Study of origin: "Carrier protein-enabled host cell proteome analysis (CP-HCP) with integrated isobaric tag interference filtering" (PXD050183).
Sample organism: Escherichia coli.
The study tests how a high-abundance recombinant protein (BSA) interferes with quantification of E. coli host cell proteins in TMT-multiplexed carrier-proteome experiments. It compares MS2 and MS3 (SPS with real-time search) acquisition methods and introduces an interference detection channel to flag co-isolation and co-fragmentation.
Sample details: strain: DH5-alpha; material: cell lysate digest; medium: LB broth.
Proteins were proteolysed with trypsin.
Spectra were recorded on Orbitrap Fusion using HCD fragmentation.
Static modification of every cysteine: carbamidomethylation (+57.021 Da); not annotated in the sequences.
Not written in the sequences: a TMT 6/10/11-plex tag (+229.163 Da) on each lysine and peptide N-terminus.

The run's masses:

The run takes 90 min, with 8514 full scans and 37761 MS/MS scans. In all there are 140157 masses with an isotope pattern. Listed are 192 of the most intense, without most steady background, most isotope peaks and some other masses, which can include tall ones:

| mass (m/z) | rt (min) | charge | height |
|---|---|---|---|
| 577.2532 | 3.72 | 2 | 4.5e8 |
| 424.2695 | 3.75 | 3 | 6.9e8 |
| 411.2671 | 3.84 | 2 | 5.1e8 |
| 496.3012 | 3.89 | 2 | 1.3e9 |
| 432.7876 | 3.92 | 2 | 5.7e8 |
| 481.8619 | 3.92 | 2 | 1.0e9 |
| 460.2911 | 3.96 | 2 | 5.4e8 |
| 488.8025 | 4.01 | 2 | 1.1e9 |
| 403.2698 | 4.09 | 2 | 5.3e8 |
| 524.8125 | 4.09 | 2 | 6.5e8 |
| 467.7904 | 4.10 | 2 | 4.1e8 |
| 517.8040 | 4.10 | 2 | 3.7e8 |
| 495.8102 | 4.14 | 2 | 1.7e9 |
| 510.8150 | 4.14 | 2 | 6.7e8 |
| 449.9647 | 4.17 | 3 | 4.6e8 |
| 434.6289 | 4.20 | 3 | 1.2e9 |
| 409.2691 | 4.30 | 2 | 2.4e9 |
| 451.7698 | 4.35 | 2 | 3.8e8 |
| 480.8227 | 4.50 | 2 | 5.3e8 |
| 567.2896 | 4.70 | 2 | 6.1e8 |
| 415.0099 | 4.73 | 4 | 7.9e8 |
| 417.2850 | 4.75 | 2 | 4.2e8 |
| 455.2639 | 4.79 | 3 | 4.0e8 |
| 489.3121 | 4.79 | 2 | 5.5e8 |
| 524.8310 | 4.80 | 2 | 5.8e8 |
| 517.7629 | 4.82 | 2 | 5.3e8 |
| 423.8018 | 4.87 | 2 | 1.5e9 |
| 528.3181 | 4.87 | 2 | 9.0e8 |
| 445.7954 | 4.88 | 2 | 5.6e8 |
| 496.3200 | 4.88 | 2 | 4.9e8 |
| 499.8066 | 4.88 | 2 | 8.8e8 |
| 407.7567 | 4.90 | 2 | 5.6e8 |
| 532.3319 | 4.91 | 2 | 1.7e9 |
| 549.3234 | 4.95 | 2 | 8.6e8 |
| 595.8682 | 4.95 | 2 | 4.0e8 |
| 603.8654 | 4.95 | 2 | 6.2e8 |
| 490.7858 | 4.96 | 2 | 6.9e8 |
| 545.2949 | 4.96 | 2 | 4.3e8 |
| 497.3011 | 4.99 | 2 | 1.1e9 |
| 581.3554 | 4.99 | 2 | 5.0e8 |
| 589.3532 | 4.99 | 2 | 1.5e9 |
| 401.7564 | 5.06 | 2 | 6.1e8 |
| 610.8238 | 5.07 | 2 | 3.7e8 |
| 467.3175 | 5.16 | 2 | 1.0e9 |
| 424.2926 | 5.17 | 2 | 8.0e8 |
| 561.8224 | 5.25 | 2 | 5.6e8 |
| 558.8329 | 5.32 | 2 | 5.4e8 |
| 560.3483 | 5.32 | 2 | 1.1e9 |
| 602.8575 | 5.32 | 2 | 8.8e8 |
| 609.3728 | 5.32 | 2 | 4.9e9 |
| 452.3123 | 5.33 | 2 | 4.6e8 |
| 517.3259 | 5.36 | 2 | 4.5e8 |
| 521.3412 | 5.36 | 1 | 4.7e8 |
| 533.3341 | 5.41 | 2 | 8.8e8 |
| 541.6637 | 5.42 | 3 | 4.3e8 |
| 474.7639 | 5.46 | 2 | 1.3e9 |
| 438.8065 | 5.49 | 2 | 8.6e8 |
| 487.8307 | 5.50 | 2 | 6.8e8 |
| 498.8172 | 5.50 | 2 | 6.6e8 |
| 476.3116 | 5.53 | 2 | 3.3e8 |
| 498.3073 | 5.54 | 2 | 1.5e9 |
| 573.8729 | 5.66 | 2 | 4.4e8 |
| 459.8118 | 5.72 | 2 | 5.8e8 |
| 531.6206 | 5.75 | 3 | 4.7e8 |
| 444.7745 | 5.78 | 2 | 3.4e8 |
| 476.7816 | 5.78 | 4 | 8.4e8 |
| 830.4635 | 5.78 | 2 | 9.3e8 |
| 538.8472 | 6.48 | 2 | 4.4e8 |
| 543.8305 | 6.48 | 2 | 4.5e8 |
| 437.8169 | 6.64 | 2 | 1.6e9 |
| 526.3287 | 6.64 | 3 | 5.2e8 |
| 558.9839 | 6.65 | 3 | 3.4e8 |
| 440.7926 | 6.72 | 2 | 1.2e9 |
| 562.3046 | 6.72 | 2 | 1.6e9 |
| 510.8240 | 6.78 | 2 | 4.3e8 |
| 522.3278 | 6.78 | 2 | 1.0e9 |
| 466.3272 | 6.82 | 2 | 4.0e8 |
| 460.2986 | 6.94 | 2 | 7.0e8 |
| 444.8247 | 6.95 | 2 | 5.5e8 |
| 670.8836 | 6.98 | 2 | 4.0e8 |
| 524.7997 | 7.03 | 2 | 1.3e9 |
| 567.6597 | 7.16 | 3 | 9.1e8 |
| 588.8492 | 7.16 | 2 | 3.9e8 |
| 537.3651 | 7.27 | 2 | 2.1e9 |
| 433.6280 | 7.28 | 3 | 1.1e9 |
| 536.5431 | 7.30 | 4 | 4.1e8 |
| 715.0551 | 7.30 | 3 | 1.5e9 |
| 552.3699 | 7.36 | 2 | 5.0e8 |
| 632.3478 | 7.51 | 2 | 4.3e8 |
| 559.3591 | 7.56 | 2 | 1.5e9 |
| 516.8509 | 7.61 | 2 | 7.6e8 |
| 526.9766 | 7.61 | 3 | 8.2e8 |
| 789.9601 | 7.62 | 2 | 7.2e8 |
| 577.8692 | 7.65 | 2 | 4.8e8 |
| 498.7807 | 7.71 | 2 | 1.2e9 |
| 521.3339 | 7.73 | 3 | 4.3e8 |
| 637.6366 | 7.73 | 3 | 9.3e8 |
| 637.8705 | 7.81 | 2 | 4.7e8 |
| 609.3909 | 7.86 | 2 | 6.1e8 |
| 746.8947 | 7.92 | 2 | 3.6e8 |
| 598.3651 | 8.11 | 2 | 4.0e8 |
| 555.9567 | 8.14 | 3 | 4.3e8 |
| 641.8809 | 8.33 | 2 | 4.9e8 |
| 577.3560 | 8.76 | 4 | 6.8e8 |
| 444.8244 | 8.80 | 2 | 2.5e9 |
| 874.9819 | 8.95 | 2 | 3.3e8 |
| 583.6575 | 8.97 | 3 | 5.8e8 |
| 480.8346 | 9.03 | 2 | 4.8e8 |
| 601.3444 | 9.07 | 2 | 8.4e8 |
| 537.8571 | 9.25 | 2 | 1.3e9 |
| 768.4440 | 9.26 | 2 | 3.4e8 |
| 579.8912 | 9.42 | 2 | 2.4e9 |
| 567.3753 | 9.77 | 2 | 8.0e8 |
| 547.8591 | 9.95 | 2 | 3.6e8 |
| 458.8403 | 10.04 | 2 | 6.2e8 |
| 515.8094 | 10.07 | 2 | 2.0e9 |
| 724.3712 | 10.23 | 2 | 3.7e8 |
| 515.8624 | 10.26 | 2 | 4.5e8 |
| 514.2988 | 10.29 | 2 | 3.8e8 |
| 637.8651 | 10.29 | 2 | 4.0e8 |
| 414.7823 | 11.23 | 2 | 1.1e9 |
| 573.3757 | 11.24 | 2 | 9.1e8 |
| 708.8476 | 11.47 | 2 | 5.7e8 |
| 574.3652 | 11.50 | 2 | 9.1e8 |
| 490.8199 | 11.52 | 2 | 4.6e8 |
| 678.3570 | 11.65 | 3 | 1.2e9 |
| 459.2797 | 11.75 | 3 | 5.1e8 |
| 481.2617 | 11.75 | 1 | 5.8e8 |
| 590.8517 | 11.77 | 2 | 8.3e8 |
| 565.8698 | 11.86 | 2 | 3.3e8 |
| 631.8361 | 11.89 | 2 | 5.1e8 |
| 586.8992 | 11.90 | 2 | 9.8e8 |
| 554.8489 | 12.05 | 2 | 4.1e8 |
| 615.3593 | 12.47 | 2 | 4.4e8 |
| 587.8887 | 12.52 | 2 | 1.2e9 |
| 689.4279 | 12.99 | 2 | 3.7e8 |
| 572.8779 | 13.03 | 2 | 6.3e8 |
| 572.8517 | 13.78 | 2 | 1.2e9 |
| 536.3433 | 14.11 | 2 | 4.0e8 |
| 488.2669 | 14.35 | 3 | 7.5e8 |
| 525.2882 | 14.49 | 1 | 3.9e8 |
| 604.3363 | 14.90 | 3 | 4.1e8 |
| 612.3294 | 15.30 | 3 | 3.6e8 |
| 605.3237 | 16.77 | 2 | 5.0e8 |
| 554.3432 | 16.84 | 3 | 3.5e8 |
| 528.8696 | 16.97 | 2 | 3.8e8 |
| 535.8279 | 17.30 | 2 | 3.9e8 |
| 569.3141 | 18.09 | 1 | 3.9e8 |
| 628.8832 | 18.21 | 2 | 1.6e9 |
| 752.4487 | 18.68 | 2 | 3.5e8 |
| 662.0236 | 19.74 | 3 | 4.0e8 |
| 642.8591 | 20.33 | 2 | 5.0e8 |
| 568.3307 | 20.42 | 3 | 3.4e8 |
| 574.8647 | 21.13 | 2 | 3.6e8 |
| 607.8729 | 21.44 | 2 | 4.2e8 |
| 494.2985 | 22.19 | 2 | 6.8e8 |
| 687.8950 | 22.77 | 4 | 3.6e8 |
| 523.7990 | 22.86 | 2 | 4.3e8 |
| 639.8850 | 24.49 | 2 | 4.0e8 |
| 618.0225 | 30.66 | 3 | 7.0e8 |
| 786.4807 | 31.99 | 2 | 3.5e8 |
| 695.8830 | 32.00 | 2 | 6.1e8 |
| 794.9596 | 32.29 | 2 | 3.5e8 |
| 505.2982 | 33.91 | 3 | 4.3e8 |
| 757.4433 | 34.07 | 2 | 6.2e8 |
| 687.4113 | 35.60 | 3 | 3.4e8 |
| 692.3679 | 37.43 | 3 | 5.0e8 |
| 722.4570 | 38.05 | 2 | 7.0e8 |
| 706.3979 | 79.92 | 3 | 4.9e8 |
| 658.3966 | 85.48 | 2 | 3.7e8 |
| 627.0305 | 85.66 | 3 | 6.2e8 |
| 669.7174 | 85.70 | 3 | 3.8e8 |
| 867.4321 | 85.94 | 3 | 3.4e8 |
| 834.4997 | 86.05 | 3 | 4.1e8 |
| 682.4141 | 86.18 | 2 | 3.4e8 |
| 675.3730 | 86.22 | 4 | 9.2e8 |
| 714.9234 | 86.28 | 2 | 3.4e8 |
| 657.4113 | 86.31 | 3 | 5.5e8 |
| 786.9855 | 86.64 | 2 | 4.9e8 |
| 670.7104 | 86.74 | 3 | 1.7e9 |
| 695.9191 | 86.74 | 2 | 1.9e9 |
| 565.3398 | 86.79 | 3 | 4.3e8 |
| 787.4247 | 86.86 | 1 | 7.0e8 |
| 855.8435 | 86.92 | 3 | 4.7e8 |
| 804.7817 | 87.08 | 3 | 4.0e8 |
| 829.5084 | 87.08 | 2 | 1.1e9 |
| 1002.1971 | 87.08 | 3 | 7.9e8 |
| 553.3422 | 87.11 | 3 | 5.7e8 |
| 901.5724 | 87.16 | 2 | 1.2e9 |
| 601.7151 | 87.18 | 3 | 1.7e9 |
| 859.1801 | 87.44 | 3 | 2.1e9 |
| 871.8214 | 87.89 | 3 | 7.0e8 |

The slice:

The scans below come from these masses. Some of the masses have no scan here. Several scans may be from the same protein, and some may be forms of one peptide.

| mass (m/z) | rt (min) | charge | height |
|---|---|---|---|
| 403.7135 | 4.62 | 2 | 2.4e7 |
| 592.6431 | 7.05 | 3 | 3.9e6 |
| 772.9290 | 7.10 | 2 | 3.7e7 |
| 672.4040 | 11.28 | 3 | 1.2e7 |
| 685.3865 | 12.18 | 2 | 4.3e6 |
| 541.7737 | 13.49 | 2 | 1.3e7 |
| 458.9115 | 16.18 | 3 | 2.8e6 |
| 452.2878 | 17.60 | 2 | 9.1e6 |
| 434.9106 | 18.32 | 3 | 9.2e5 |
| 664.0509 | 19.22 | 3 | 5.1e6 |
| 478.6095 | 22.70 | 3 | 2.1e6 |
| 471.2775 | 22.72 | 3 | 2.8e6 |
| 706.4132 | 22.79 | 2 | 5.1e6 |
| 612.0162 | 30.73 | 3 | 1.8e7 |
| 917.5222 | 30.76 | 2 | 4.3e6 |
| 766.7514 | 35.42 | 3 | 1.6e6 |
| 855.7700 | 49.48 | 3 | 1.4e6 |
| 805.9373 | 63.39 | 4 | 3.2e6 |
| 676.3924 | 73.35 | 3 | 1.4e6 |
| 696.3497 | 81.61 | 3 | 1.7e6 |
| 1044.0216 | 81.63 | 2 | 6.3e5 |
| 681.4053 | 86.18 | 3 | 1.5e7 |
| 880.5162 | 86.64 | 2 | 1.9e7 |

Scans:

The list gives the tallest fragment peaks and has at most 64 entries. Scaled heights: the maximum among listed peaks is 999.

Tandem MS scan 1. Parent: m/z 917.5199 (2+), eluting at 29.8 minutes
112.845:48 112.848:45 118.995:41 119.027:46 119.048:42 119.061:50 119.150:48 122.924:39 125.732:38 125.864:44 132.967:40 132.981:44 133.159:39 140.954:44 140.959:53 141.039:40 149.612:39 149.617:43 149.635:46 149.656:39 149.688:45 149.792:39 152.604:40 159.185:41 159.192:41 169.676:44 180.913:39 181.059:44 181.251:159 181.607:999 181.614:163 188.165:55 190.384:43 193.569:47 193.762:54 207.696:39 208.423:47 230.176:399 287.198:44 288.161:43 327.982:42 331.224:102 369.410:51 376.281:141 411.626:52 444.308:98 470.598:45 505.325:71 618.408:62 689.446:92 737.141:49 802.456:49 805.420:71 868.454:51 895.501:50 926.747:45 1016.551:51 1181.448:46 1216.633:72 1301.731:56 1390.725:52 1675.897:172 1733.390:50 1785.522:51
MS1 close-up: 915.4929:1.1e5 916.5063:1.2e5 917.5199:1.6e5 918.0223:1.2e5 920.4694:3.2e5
Ions assigned: 376.281 (y1), 505.325 (y2), 618.408 (y3), 689.446 (y4), 1390.725 (y10), 331.224 (b1), 444.308 (b2), 802.456 (b5), 1016.551 (b7), 1216.633 (b9)
Best hit: TLTQEDVEALEK
Estimated probability: 0.99

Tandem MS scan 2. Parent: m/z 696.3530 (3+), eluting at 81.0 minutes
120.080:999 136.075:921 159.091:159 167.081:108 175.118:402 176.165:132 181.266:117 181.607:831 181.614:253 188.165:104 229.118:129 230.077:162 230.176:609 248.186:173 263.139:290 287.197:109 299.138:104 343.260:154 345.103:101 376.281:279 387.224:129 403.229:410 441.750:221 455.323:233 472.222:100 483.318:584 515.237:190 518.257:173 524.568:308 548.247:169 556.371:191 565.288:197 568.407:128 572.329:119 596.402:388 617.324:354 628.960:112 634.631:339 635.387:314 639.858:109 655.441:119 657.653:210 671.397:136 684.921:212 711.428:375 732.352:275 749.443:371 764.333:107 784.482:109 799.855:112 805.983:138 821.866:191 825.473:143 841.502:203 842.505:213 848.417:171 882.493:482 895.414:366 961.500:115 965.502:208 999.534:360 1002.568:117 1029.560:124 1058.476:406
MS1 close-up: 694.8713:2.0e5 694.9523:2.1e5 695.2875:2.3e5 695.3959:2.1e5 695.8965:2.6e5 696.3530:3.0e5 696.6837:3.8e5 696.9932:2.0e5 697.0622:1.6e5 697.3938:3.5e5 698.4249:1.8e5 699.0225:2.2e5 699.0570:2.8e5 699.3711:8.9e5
Ions assigned: 175.118 (y1), 403.229 (y3), 518.257 (y4), 617.324 (y5), 732.352 (y6), 895.414 (y7), 1058.476 (y8), 287.197 (b1), 483.318 (b3), 596.402 (b4), 711.428 (b5), 825.473 (b6), 882.493 (b7), 1029.560 (b8), 455.323 (a3), 568.407 (a4), 229.118 (internal-ID), 230.077 (internal-DN), 120.080 (immonium F), 136.075 (immonium Y)
Best hit: GPVIDNGFYYDVDLDR
Estimated probability: 0.99

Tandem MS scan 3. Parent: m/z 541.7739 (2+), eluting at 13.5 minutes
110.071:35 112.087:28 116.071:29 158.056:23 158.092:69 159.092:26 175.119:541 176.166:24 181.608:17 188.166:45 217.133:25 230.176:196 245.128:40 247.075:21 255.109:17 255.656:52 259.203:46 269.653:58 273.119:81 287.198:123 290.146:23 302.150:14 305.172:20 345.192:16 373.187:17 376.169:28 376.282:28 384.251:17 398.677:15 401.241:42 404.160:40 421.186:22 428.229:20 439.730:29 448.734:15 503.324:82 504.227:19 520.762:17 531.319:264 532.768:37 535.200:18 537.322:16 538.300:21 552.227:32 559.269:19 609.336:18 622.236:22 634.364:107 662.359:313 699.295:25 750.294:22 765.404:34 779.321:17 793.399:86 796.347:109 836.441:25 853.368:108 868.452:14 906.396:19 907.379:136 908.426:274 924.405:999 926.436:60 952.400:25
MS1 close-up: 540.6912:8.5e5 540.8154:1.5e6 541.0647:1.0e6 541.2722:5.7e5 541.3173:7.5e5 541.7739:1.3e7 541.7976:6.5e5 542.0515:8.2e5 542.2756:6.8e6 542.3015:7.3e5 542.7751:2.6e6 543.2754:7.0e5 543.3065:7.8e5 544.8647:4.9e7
Ions assigned: 175.119 (y1), 290.146 (y2), 421.186 (y3), 552.227 (y4), 699.295 (y5), 796.347 (y6), 398.677 (y6^2+), 662.359 (b4), 793.399 (b5), 908.426 (b6), 158.092 (y1-NH3), 273.119 (y2-NH3), 404.160 (y3-NH3), 535.200 (y4-NH3), 779.321 (y6-NH3), 532.768 (parent-H2O^2+), 217.133 (internal-PF-CO), 245.128 (internal-PF), 247.075 (internal-MD), 376.169 (internal-PFM), 622.236 (internal-PFMMD), 112.087 (immonium R-NH3)
Best hit: GPFMMDR
Estimated probability: 0.99

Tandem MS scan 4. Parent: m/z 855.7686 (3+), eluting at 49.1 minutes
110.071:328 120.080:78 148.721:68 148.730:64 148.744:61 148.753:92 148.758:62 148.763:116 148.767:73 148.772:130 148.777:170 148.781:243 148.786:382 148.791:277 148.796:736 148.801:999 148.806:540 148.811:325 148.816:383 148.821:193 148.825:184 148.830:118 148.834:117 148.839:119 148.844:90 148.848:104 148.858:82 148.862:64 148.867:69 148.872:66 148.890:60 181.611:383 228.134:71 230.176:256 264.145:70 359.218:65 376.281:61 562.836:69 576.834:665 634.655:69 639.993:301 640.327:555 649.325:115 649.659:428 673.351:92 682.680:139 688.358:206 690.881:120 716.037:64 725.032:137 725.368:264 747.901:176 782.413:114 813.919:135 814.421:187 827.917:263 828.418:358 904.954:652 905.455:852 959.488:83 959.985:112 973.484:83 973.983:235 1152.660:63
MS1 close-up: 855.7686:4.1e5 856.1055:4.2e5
Ions assigned: 814.421 (y7), 359.218 (b1), 1152.660 (b5), 576.834 (b5^2+), 690.881 (b7^2+), 747.901 (b8^2+), 827.917 (b9^2+), 904.954 (b11^2+), 973.484 (b12^2+), 110.071 (immonium H), 120.080 (immonium F), 828.418 (b9^2+ isotope), 905.455 (b11^2+ isotope)
Best hit: EYCIKPMNCPGHVQIFN
Estimated probability: 0.99

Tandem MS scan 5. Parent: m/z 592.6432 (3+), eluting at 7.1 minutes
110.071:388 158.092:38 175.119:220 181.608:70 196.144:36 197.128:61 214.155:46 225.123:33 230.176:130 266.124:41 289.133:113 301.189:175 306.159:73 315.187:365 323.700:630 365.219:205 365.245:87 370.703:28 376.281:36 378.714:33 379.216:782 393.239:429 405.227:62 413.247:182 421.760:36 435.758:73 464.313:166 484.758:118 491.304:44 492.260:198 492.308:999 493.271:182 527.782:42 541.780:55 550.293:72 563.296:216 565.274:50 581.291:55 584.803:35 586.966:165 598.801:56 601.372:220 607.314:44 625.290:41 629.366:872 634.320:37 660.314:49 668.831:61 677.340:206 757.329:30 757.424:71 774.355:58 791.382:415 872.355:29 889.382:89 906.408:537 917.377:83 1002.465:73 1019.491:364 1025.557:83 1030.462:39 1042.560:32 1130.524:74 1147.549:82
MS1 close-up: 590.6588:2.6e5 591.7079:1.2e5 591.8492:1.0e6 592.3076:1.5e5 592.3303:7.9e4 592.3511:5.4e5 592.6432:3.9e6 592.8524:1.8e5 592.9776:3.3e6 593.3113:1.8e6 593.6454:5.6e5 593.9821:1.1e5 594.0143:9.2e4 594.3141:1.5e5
Ions assigned: 175.119 (y1), 306.159 (y2), 405.227 (y3), 492.260 (y4), 563.296 (y5), 677.340 (y6), 791.382 (y7), 906.408 (y8), 1019.491 (y9), 1147.549 (y10), 393.239 (b1), 492.308 (b2), 629.366 (b3), 315.187 (b3^2+), 757.424 (b4), 379.216 (b4^2+), 435.758 (b5^2+), 493.271 (b6^2+), 550.293 (b7^2+), 607.314 (b8^2+), 158.092 (y1-NH3), 289.133 (y2-NH3), 660.314 (y6-NH3), 774.355 (y7-NH3), 889.382 (y8-NH3), 1002.465 (y9-NH3), 1130.524 (y10-NH3), 565.274 (y10-H2O^2+), 370.703 (b4-NH3^2+), 484.758 (b6-NH3^2+), 541.780 (b7-NH3^2+), 598.801 (b8-NH3^2+), 634.320 (b9-NH3^2+), 365.245 (a1), 464.313 (a2), 601.372 (a3), 586.966 (parent-NH3^3+), 266.124 (internal-HQ), 110.071 (immonium H)
Best hit: YVHQLDNNASVMR
Estimated probability: 0.99

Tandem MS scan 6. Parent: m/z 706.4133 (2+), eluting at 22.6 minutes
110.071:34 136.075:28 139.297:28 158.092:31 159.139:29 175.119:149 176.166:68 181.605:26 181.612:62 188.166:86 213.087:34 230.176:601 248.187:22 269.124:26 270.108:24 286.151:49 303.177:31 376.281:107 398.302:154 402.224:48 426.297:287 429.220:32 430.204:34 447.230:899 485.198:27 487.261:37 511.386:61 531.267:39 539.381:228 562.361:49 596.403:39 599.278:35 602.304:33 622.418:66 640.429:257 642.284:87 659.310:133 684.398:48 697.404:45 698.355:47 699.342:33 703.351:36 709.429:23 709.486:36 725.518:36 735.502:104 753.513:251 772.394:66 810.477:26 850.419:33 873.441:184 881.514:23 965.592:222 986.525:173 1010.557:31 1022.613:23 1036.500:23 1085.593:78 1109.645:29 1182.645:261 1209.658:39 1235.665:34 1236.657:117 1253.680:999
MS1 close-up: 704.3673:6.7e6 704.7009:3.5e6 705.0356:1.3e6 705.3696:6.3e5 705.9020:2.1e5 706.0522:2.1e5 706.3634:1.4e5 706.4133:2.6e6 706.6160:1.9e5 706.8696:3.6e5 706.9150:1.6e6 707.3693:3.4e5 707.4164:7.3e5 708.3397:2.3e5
Ions assigned: 175.119 (y1), 303.177 (y2), 447.230 (y4), 659.310 (y6), 772.394 (y7), 873.441 (y8), 986.525 (y9), 1085.593 (y10), 426.297 (b2), 539.381 (b3), 640.429 (b4), 753.513 (b5), 965.592 (b7), 1022.613 (b8), 1109.645 (b9), 158.092 (y1-NH3), 286.151 (y2-NH3), 429.220 (y4-H2O), 430.204 (y4-NH3), 642.284 (y6-NH3), 622.418 (b4-H2O), 735.502 (b5-H2O), 398.302 (a2), 511.386 (a3), 697.404 (parent-H2O^2+), 213.087 (internal-PD), 270.108 (internal-PDG), 485.198 (internal-PDGSQ)
Best hit: PVITLPDGSQR
Estimated probability: 0.99

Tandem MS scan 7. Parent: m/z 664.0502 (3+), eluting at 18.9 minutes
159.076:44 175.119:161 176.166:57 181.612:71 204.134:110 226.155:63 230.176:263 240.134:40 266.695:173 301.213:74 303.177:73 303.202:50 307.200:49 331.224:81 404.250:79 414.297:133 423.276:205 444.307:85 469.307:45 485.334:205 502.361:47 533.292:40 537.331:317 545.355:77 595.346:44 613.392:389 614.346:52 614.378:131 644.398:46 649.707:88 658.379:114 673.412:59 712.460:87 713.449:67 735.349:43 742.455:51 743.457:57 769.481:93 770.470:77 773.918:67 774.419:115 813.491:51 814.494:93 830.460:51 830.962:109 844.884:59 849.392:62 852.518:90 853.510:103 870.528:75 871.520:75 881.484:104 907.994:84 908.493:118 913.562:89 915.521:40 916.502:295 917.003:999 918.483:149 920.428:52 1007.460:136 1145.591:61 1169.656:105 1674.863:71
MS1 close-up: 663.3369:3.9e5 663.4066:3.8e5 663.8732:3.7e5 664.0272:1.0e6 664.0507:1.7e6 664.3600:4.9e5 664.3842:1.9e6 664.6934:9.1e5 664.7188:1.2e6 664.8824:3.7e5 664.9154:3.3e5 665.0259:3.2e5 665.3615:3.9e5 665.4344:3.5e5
Ions assigned: 175.119 (y1), 266.695 (y2^2+), 423.276 (y5^2+), 537.331 (y7^2+), 773.918 (y11^2+), 830.460 (y12^2+), 331.224 (b1), 444.307 (b2), 545.355 (b3), 673.412 (b4), 1145.591 (b8), 908.493 (b12^2+), 644.398 (y3-NH3), 658.379 (parent-NH3^3+), 774.419 (y11^2+ isotope)
Best hit: TLTQEDVEALEKR
Estimated probability: 0.99

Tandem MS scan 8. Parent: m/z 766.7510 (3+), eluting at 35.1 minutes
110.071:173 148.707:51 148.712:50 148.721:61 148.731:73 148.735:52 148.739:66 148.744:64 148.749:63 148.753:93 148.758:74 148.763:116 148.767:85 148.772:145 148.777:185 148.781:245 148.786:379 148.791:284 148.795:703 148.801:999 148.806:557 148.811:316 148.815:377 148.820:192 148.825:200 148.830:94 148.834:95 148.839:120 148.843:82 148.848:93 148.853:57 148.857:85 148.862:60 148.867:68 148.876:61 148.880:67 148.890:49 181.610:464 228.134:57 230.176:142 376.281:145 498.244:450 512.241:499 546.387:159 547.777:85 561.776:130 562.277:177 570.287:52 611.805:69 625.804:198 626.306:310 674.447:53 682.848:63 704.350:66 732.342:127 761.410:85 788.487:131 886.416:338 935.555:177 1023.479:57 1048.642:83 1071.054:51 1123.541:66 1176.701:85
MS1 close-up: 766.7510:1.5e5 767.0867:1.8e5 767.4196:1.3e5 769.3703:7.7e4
Ions assigned: 376.281 (y1), 546.387 (y3), 674.447 (y4), 788.487 (y5), 935.555 (y6), 1048.642 (y7), 1176.701 (y8), 732.342 (b4), 886.416 (b6), 1023.479 (b7), 512.241 (b7^2+), 561.776 (b8^2+), 625.804 (b9^2+), 704.350 (a4), 110.071 (immonium H), 562.277 (b8^2+ isotope)
Best hit: PMNCPGHVQIFNQGLK
Estimated probability: 0.99

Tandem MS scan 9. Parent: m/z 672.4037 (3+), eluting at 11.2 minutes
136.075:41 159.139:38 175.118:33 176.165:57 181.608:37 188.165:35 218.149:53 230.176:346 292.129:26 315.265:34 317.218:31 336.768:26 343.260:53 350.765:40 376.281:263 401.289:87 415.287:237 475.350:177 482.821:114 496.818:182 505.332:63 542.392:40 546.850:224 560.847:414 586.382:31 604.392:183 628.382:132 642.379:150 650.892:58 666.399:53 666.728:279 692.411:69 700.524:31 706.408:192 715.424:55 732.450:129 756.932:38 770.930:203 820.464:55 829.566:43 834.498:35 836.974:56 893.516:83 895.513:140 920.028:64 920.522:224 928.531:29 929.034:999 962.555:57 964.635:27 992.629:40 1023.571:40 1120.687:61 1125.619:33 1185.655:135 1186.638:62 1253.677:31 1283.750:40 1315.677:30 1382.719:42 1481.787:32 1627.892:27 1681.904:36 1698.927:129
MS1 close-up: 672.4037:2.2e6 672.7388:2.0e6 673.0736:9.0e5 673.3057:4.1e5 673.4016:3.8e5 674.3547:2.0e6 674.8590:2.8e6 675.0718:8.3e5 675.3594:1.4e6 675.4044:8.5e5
Ions assigned: 376.281 (y1), 475.350 (y2), 604.392 (y3), 732.450 (y4), 895.513 (y5), 1023.571 (y6), 1186.638 (y7), 1315.677 (y8), 836.974 (y9^2+), 343.260 (b1), 700.524 (b2), 350.765 (b2^2+), 829.566 (b3), 415.287 (b3^2+), 992.629 (b4), 496.818 (b4^2+), 1120.687 (b5), 560.847 (b5^2+), 1283.750 (b6), 642.379 (b6^2+), 706.408 (b7^2+), 770.930 (b8^2+), 820.464 (b9^2+), 586.382 (y3-H2O), 715.424 (y4-NH3), 315.265 (a1), 964.635 (a4), 666.399 (parent-H2O^3+), 666.728 (parent-NH3^3+), 136.075 (immonium Y)
Best hit: LKEYQYQEVK
Estimated probability: 0.99

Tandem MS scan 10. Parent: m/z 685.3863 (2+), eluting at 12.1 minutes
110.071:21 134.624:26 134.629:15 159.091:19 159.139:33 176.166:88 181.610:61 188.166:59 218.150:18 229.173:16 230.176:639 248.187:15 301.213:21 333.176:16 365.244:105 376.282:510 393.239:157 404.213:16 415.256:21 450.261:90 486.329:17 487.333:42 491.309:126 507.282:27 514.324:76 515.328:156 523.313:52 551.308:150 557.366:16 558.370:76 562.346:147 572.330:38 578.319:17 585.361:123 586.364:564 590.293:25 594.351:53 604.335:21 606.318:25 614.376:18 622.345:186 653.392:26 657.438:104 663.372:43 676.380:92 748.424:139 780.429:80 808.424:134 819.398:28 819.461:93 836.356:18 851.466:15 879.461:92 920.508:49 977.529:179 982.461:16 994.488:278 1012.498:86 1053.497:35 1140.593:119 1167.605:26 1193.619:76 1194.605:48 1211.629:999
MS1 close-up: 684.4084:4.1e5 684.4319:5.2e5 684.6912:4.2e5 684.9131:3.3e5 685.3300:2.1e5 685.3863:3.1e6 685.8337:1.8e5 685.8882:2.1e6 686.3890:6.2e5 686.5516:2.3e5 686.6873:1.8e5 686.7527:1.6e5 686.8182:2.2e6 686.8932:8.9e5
Ions assigned: 376.282 (y1), 491.309 (y2), 562.346 (y3), 748.424 (y4), 819.461 (y5), 920.508 (y6), 977.529 (y7), 393.239 (b1), 450.261 (b2), 551.308 (b3), 622.345 (b4), 808.424 (b5), 879.461 (b6), 994.488 (b7), 604.335 (b4-H2O), 365.244 (a1), 523.313 (a3), 594.351 (a4), 780.429 (a5), 851.466 (a6), 676.380 (parent-H2O^2+), 159.091 (immonium W)
Best hit: YGTAWADK
Estimated probability: 0.99

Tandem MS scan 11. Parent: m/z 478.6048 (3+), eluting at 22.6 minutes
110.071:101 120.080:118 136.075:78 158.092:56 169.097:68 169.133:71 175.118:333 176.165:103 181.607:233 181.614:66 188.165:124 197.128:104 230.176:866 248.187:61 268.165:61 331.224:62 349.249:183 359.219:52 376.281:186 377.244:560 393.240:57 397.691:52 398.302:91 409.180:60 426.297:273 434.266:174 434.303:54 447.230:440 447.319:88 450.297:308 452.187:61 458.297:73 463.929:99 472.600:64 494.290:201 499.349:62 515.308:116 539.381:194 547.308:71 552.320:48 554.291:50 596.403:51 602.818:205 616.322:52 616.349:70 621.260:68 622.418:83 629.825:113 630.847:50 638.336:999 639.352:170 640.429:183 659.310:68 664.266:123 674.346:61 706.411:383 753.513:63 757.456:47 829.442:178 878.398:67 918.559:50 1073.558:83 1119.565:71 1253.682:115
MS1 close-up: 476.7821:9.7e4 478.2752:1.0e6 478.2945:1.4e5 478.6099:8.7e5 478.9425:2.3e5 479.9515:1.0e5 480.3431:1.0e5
Compared with scan 6, the neutral mass is about 21.98 Da heavier. Shared peaks include that scan's b2, b3, b4, b5, y1 and y4.
Ions assigned: 175.118 (y1), 447.230 (y4), 397.691 (y7^2+), 554.291 (y10^2+), 426.297 (b2), 539.381 (b3), 640.429 (b4), 753.513 (b5), 158.092 (y1-NH3), 664.266 (y6-NH3), 878.398 (y8-NH3), 622.418 (b4-H2O), 398.302 (a2), 472.600 (parent-H2O^3+)
Best hit: PVITLPDGSQR + a sodium ion in place of a proton (+21.982 Da) (site open)
Estimated probability: 0.90

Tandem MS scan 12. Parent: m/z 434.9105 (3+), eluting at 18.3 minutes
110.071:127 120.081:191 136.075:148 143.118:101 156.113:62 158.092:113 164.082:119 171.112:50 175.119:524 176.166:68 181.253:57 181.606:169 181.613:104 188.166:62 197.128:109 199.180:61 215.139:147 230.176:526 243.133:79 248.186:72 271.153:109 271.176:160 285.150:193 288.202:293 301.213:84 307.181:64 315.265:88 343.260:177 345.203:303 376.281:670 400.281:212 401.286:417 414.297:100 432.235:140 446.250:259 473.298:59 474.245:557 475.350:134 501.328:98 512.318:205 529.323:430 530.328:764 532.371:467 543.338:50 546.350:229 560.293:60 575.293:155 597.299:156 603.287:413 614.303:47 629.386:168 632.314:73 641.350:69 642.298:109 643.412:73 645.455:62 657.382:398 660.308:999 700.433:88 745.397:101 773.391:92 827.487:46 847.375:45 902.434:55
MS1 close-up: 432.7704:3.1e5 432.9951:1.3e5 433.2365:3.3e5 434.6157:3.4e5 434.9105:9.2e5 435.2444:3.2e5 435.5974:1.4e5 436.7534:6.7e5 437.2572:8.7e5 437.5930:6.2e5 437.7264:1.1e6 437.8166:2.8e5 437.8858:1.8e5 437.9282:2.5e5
Ions assigned: 175.119 (y1), 288.202 (y2), 401.286 (y3), 530.328 (y4), 643.412 (y5), 700.433 (y6), 345.203 (b1), 474.245 (b2), 603.287 (b3), 660.308 (b4), 773.391 (b5), 902.434 (b6), 158.092 (y1-NH3), 271.176 (y2-NH3), 512.318 (y4-H2O), 642.298 (b4-H2O), 446.250 (a2), 575.293 (a3), 632.314 (a4), 745.397 (a5), 143.118 (internal-GL-CO), 171.112 (internal-GL), 215.139 (internal-LE-CO), 243.133 (internal-LE)
Best hit: DEEGLEIIR
Estimated probability: 0.99

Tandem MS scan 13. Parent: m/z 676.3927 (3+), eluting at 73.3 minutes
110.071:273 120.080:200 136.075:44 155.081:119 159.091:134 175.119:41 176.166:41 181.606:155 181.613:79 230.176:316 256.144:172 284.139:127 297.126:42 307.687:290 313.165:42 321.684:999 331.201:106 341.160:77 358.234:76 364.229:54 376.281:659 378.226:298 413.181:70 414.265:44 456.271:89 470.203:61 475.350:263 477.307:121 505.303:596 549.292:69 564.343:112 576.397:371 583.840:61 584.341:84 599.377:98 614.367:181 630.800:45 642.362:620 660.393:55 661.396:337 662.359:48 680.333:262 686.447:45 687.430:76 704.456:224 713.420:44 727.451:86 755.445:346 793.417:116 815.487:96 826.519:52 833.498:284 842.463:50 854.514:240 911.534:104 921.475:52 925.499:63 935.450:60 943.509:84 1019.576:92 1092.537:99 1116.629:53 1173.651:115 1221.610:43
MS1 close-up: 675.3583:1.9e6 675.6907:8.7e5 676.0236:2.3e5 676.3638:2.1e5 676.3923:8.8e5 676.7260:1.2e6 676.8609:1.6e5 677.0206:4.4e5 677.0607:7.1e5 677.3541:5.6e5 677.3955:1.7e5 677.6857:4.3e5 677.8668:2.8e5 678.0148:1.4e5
Ions assigned: 376.281 (y1), 475.350 (y2), 576.397 (y3), 704.456 (y4), 833.498 (y5), 1019.576 (y6), 1116.629 (y7), 1173.651 (y8), 358.234 (b2), 505.303 (b3), 642.362 (b4), 321.684 (b4^2+), 755.445 (b5), 378.226 (b5^2+), 854.514 (b6), 911.534 (b7), 456.271 (b7^2+), 662.359 (b10^2+), 686.447 (y4-H2O), 687.430 (y4-NH3), 815.487 (y5-H2O), 477.307 (a3), 614.367 (a4), 727.451 (a5), 826.519 (a6), 155.081 (internal-GP), 256.144 (internal-PW-CO), 284.139 (internal-PW), 341.160 (internal-GPW), 413.181 (internal-PWE), 470.203 (internal-GPWE), 110.071 (immonium H), 120.080 (immonium F), 159.091 (immonium W)
Best hit: AGFHLVGPWEQTVK
Estimated probability: 0.99

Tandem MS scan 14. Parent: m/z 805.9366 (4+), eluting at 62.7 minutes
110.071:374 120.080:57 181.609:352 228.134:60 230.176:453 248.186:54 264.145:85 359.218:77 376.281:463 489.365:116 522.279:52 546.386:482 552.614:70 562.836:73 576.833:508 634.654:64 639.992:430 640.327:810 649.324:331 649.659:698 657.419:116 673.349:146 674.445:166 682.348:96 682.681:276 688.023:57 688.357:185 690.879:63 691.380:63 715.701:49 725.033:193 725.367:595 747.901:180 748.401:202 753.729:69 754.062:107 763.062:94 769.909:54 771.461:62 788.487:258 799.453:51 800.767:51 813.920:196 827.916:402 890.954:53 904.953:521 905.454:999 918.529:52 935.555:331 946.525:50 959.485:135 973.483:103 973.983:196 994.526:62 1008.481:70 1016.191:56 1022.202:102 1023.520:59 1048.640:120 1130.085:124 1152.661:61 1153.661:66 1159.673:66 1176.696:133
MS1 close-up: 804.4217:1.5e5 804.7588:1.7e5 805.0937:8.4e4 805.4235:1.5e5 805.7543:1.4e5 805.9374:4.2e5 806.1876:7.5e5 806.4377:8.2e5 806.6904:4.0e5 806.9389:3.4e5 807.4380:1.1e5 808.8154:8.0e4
Compared with scan 4, the neutral mass is about 655.43 Da heavier. Recurring here: scan 4's b1, b5, b5^2+, b7^2+, b8^2+, b9^2+, b11^2+ and b12^2+.
Ions assigned: 376.281 (y1), 489.365 (y2), 546.386 (y3), 674.445 (y4), 788.487 (y5), 935.555 (y6), 1048.640 (y7), 1176.696 (y8), 359.218 (b1), 522.279 (b2), 1152.661 (b5), 576.833 (b5^2+), 690.879 (b7^2+), 747.901 (b8^2+), 827.916 (b9^2+), 904.953 (b11^2+), 973.483 (b12^2+), 649.324 (b12^3+), 682.348 (b13^3+), 725.033 (b14^3+), 657.419 (y4-NH3), 771.461 (y5-NH3), 918.529 (y6-NH3), 1159.673 (y8-NH3), 228.134 (internal-VQ), 110.071 (immonium H), 120.080 (immonium F), 649.659 (b12^3+ isotope), 691.380 (b7^2+ isotope), 748.401 (b8^2+ isotope), 905.454 (b11^2+ isotope), 973.983 (b12^2+ isotope), 1153.661 (b5 isotope)
Best hit: EYCIKPMNCPGHVQIFNQGLK
Estimated probability: 0.99

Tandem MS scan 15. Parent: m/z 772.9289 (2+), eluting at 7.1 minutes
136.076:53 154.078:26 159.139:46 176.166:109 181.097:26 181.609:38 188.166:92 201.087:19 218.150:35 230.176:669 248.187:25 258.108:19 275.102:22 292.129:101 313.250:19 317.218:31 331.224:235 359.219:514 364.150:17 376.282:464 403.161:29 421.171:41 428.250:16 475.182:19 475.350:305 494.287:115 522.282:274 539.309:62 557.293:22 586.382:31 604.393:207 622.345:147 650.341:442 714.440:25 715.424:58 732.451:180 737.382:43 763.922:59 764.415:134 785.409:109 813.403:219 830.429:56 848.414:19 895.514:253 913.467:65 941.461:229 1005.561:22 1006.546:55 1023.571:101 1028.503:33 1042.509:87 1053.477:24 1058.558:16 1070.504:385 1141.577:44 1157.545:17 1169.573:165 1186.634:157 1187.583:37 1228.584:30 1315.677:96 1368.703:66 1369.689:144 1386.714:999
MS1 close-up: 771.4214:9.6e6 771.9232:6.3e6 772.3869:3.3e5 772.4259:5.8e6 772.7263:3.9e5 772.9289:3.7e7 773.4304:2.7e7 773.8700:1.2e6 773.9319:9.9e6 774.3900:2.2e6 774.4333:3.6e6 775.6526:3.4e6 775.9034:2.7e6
Against scan 9, this peptide measures about 470.35 Da lighter. Shared peaks include scan 9's y1, y2, y3, y4, y5, y6 and y7. Moved by the same mass: that scan's b3 to 359.219 (b1 here), b4 to 522.282 (b2 here), b5 to 650.341 (b3 here), b6 to 813.403 (b4 here).
Ions assigned: 376.282 (y1), 475.350 (y2), 604.393 (y3), 732.451 (y4), 895.514 (y5), 1023.571 (y6), 1186.634 (y7), 359.219 (b1), 522.282 (b2), 650.341 (b3), 813.403 (b4), 941.461 (b5), 1070.504 (b6), 1169.573 (b7), 586.382 (y3-H2O), 714.440 (y4-H2O), 715.424 (y4-NH3), 1005.561 (y6-H2O), 1006.546 (y6-NH3), 1053.477 (b6-NH3), 331.224 (a1), 494.287 (a2), 622.345 (a3), 785.409 (a4), 913.467 (a5), 1042.509 (a6), 1141.577 (a7), 763.922 (parent-H2O^2+), 764.415 (parent-NH3^2+), 258.108 (internal-QE), 292.129 (internal-YQ), 403.161 (internal-YQE-H2O), 421.171 (internal-YQE), 136.076 (immonium Y)
Best hit: EYQYQEVK
Estimated probability: 0.99

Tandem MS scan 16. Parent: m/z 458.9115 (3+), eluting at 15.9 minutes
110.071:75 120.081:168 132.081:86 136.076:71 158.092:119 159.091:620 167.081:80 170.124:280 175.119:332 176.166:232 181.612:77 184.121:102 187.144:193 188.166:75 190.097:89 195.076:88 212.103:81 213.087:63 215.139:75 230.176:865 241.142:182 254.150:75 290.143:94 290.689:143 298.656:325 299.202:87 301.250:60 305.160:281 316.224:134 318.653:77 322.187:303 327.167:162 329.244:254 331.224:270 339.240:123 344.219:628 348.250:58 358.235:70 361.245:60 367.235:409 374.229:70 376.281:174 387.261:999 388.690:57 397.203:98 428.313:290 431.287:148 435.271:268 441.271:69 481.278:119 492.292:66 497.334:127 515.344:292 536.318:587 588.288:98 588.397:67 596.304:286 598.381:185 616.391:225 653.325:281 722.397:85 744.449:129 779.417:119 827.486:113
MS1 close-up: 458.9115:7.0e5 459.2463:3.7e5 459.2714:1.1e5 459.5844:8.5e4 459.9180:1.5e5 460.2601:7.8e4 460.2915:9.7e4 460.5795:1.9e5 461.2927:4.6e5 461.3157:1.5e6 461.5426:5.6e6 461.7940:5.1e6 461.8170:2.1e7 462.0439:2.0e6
Ions assigned: 175.119 (y1), 322.187 (y2), 435.271 (y3), 536.318 (y4), 722.397 (y5), 779.417 (y6), 367.235 (b1), 184.121 (b1^2+), 481.278 (b2), 241.142 (b2^2+), 596.304 (b3), 298.656 (b3^2+), 653.325 (b4), 327.167 (b4^2+), 158.092 (y1-NH3), 305.160 (y2-NH3), 290.143 (b3-NH3^2+), 318.653 (b4-NH3^2+), 339.240 (a1), 187.144 (internal-TI-CO), 215.139 (internal-TI), 110.071 (immonium H), 120.081 (immonium F), 159.091 (immonium W)
Best hit: HNDGWTIFR
Estimated probability: 0.99

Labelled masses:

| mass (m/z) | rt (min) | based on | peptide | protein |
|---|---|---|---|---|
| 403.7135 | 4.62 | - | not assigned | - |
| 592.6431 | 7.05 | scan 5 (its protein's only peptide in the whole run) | YVHQLDNNASVMR | speG (rests on one peptide) |
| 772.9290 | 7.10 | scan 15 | EYQYQEVK | thrS |
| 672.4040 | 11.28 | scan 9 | LKEYQYQEVK | thrS |
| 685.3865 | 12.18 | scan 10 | YGTAWADK | thrS |
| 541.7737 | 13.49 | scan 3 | GPFMMDR | thrS |
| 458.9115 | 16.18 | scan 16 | HNDGWTIFR | thrS |
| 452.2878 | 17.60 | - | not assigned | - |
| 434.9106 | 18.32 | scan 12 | DEEGLEIIR | thrS |
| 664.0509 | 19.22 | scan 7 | TLTQEDVEALEKR | thrS |
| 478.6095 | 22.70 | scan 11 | PVITLPDGSQR, carrying a sodium ion in place of a proton (+21.982 Da) at an undetermined site | thrS |
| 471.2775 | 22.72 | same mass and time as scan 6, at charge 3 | PVITLPDGSQR | thrS |
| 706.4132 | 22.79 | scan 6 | PVITLPDGSQR | thrS |
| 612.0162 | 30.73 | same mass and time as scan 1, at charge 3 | TLTQEDVEALEK | thrS |
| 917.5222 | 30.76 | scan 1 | TLTQEDVEALEK | thrS |
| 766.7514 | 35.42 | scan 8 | PMNCPGHVQIFNQGLK | thrS |
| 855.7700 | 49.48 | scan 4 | EYCIKPMNCPGHVQIFN | thrS |
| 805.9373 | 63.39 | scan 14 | EYCIKPMNCPGHVQIFNQGLK | thrS |
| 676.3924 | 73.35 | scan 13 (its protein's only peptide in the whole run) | AGFHLVGPWEQTVK | sbmC (rests on one peptide) |
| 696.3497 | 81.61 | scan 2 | GPVIDNGFYYDVDLDR | thrS |
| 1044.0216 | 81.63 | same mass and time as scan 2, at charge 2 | GPVIDNGFYYDVDLDR | thrS |
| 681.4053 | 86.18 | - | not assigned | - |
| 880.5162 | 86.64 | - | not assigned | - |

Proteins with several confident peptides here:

- Scans 1, 2, 3, 4, 6, 7, 8, 9, 10, 11, 12, 14, 15 and 16: 13 peptides of Threonine--tRNA ligase (thrS, Q8XE27). These scans cover residues 2-12, 64-72, 95-123, 219-226, 267-275, 285-301 and 326-346 of its 642 residues.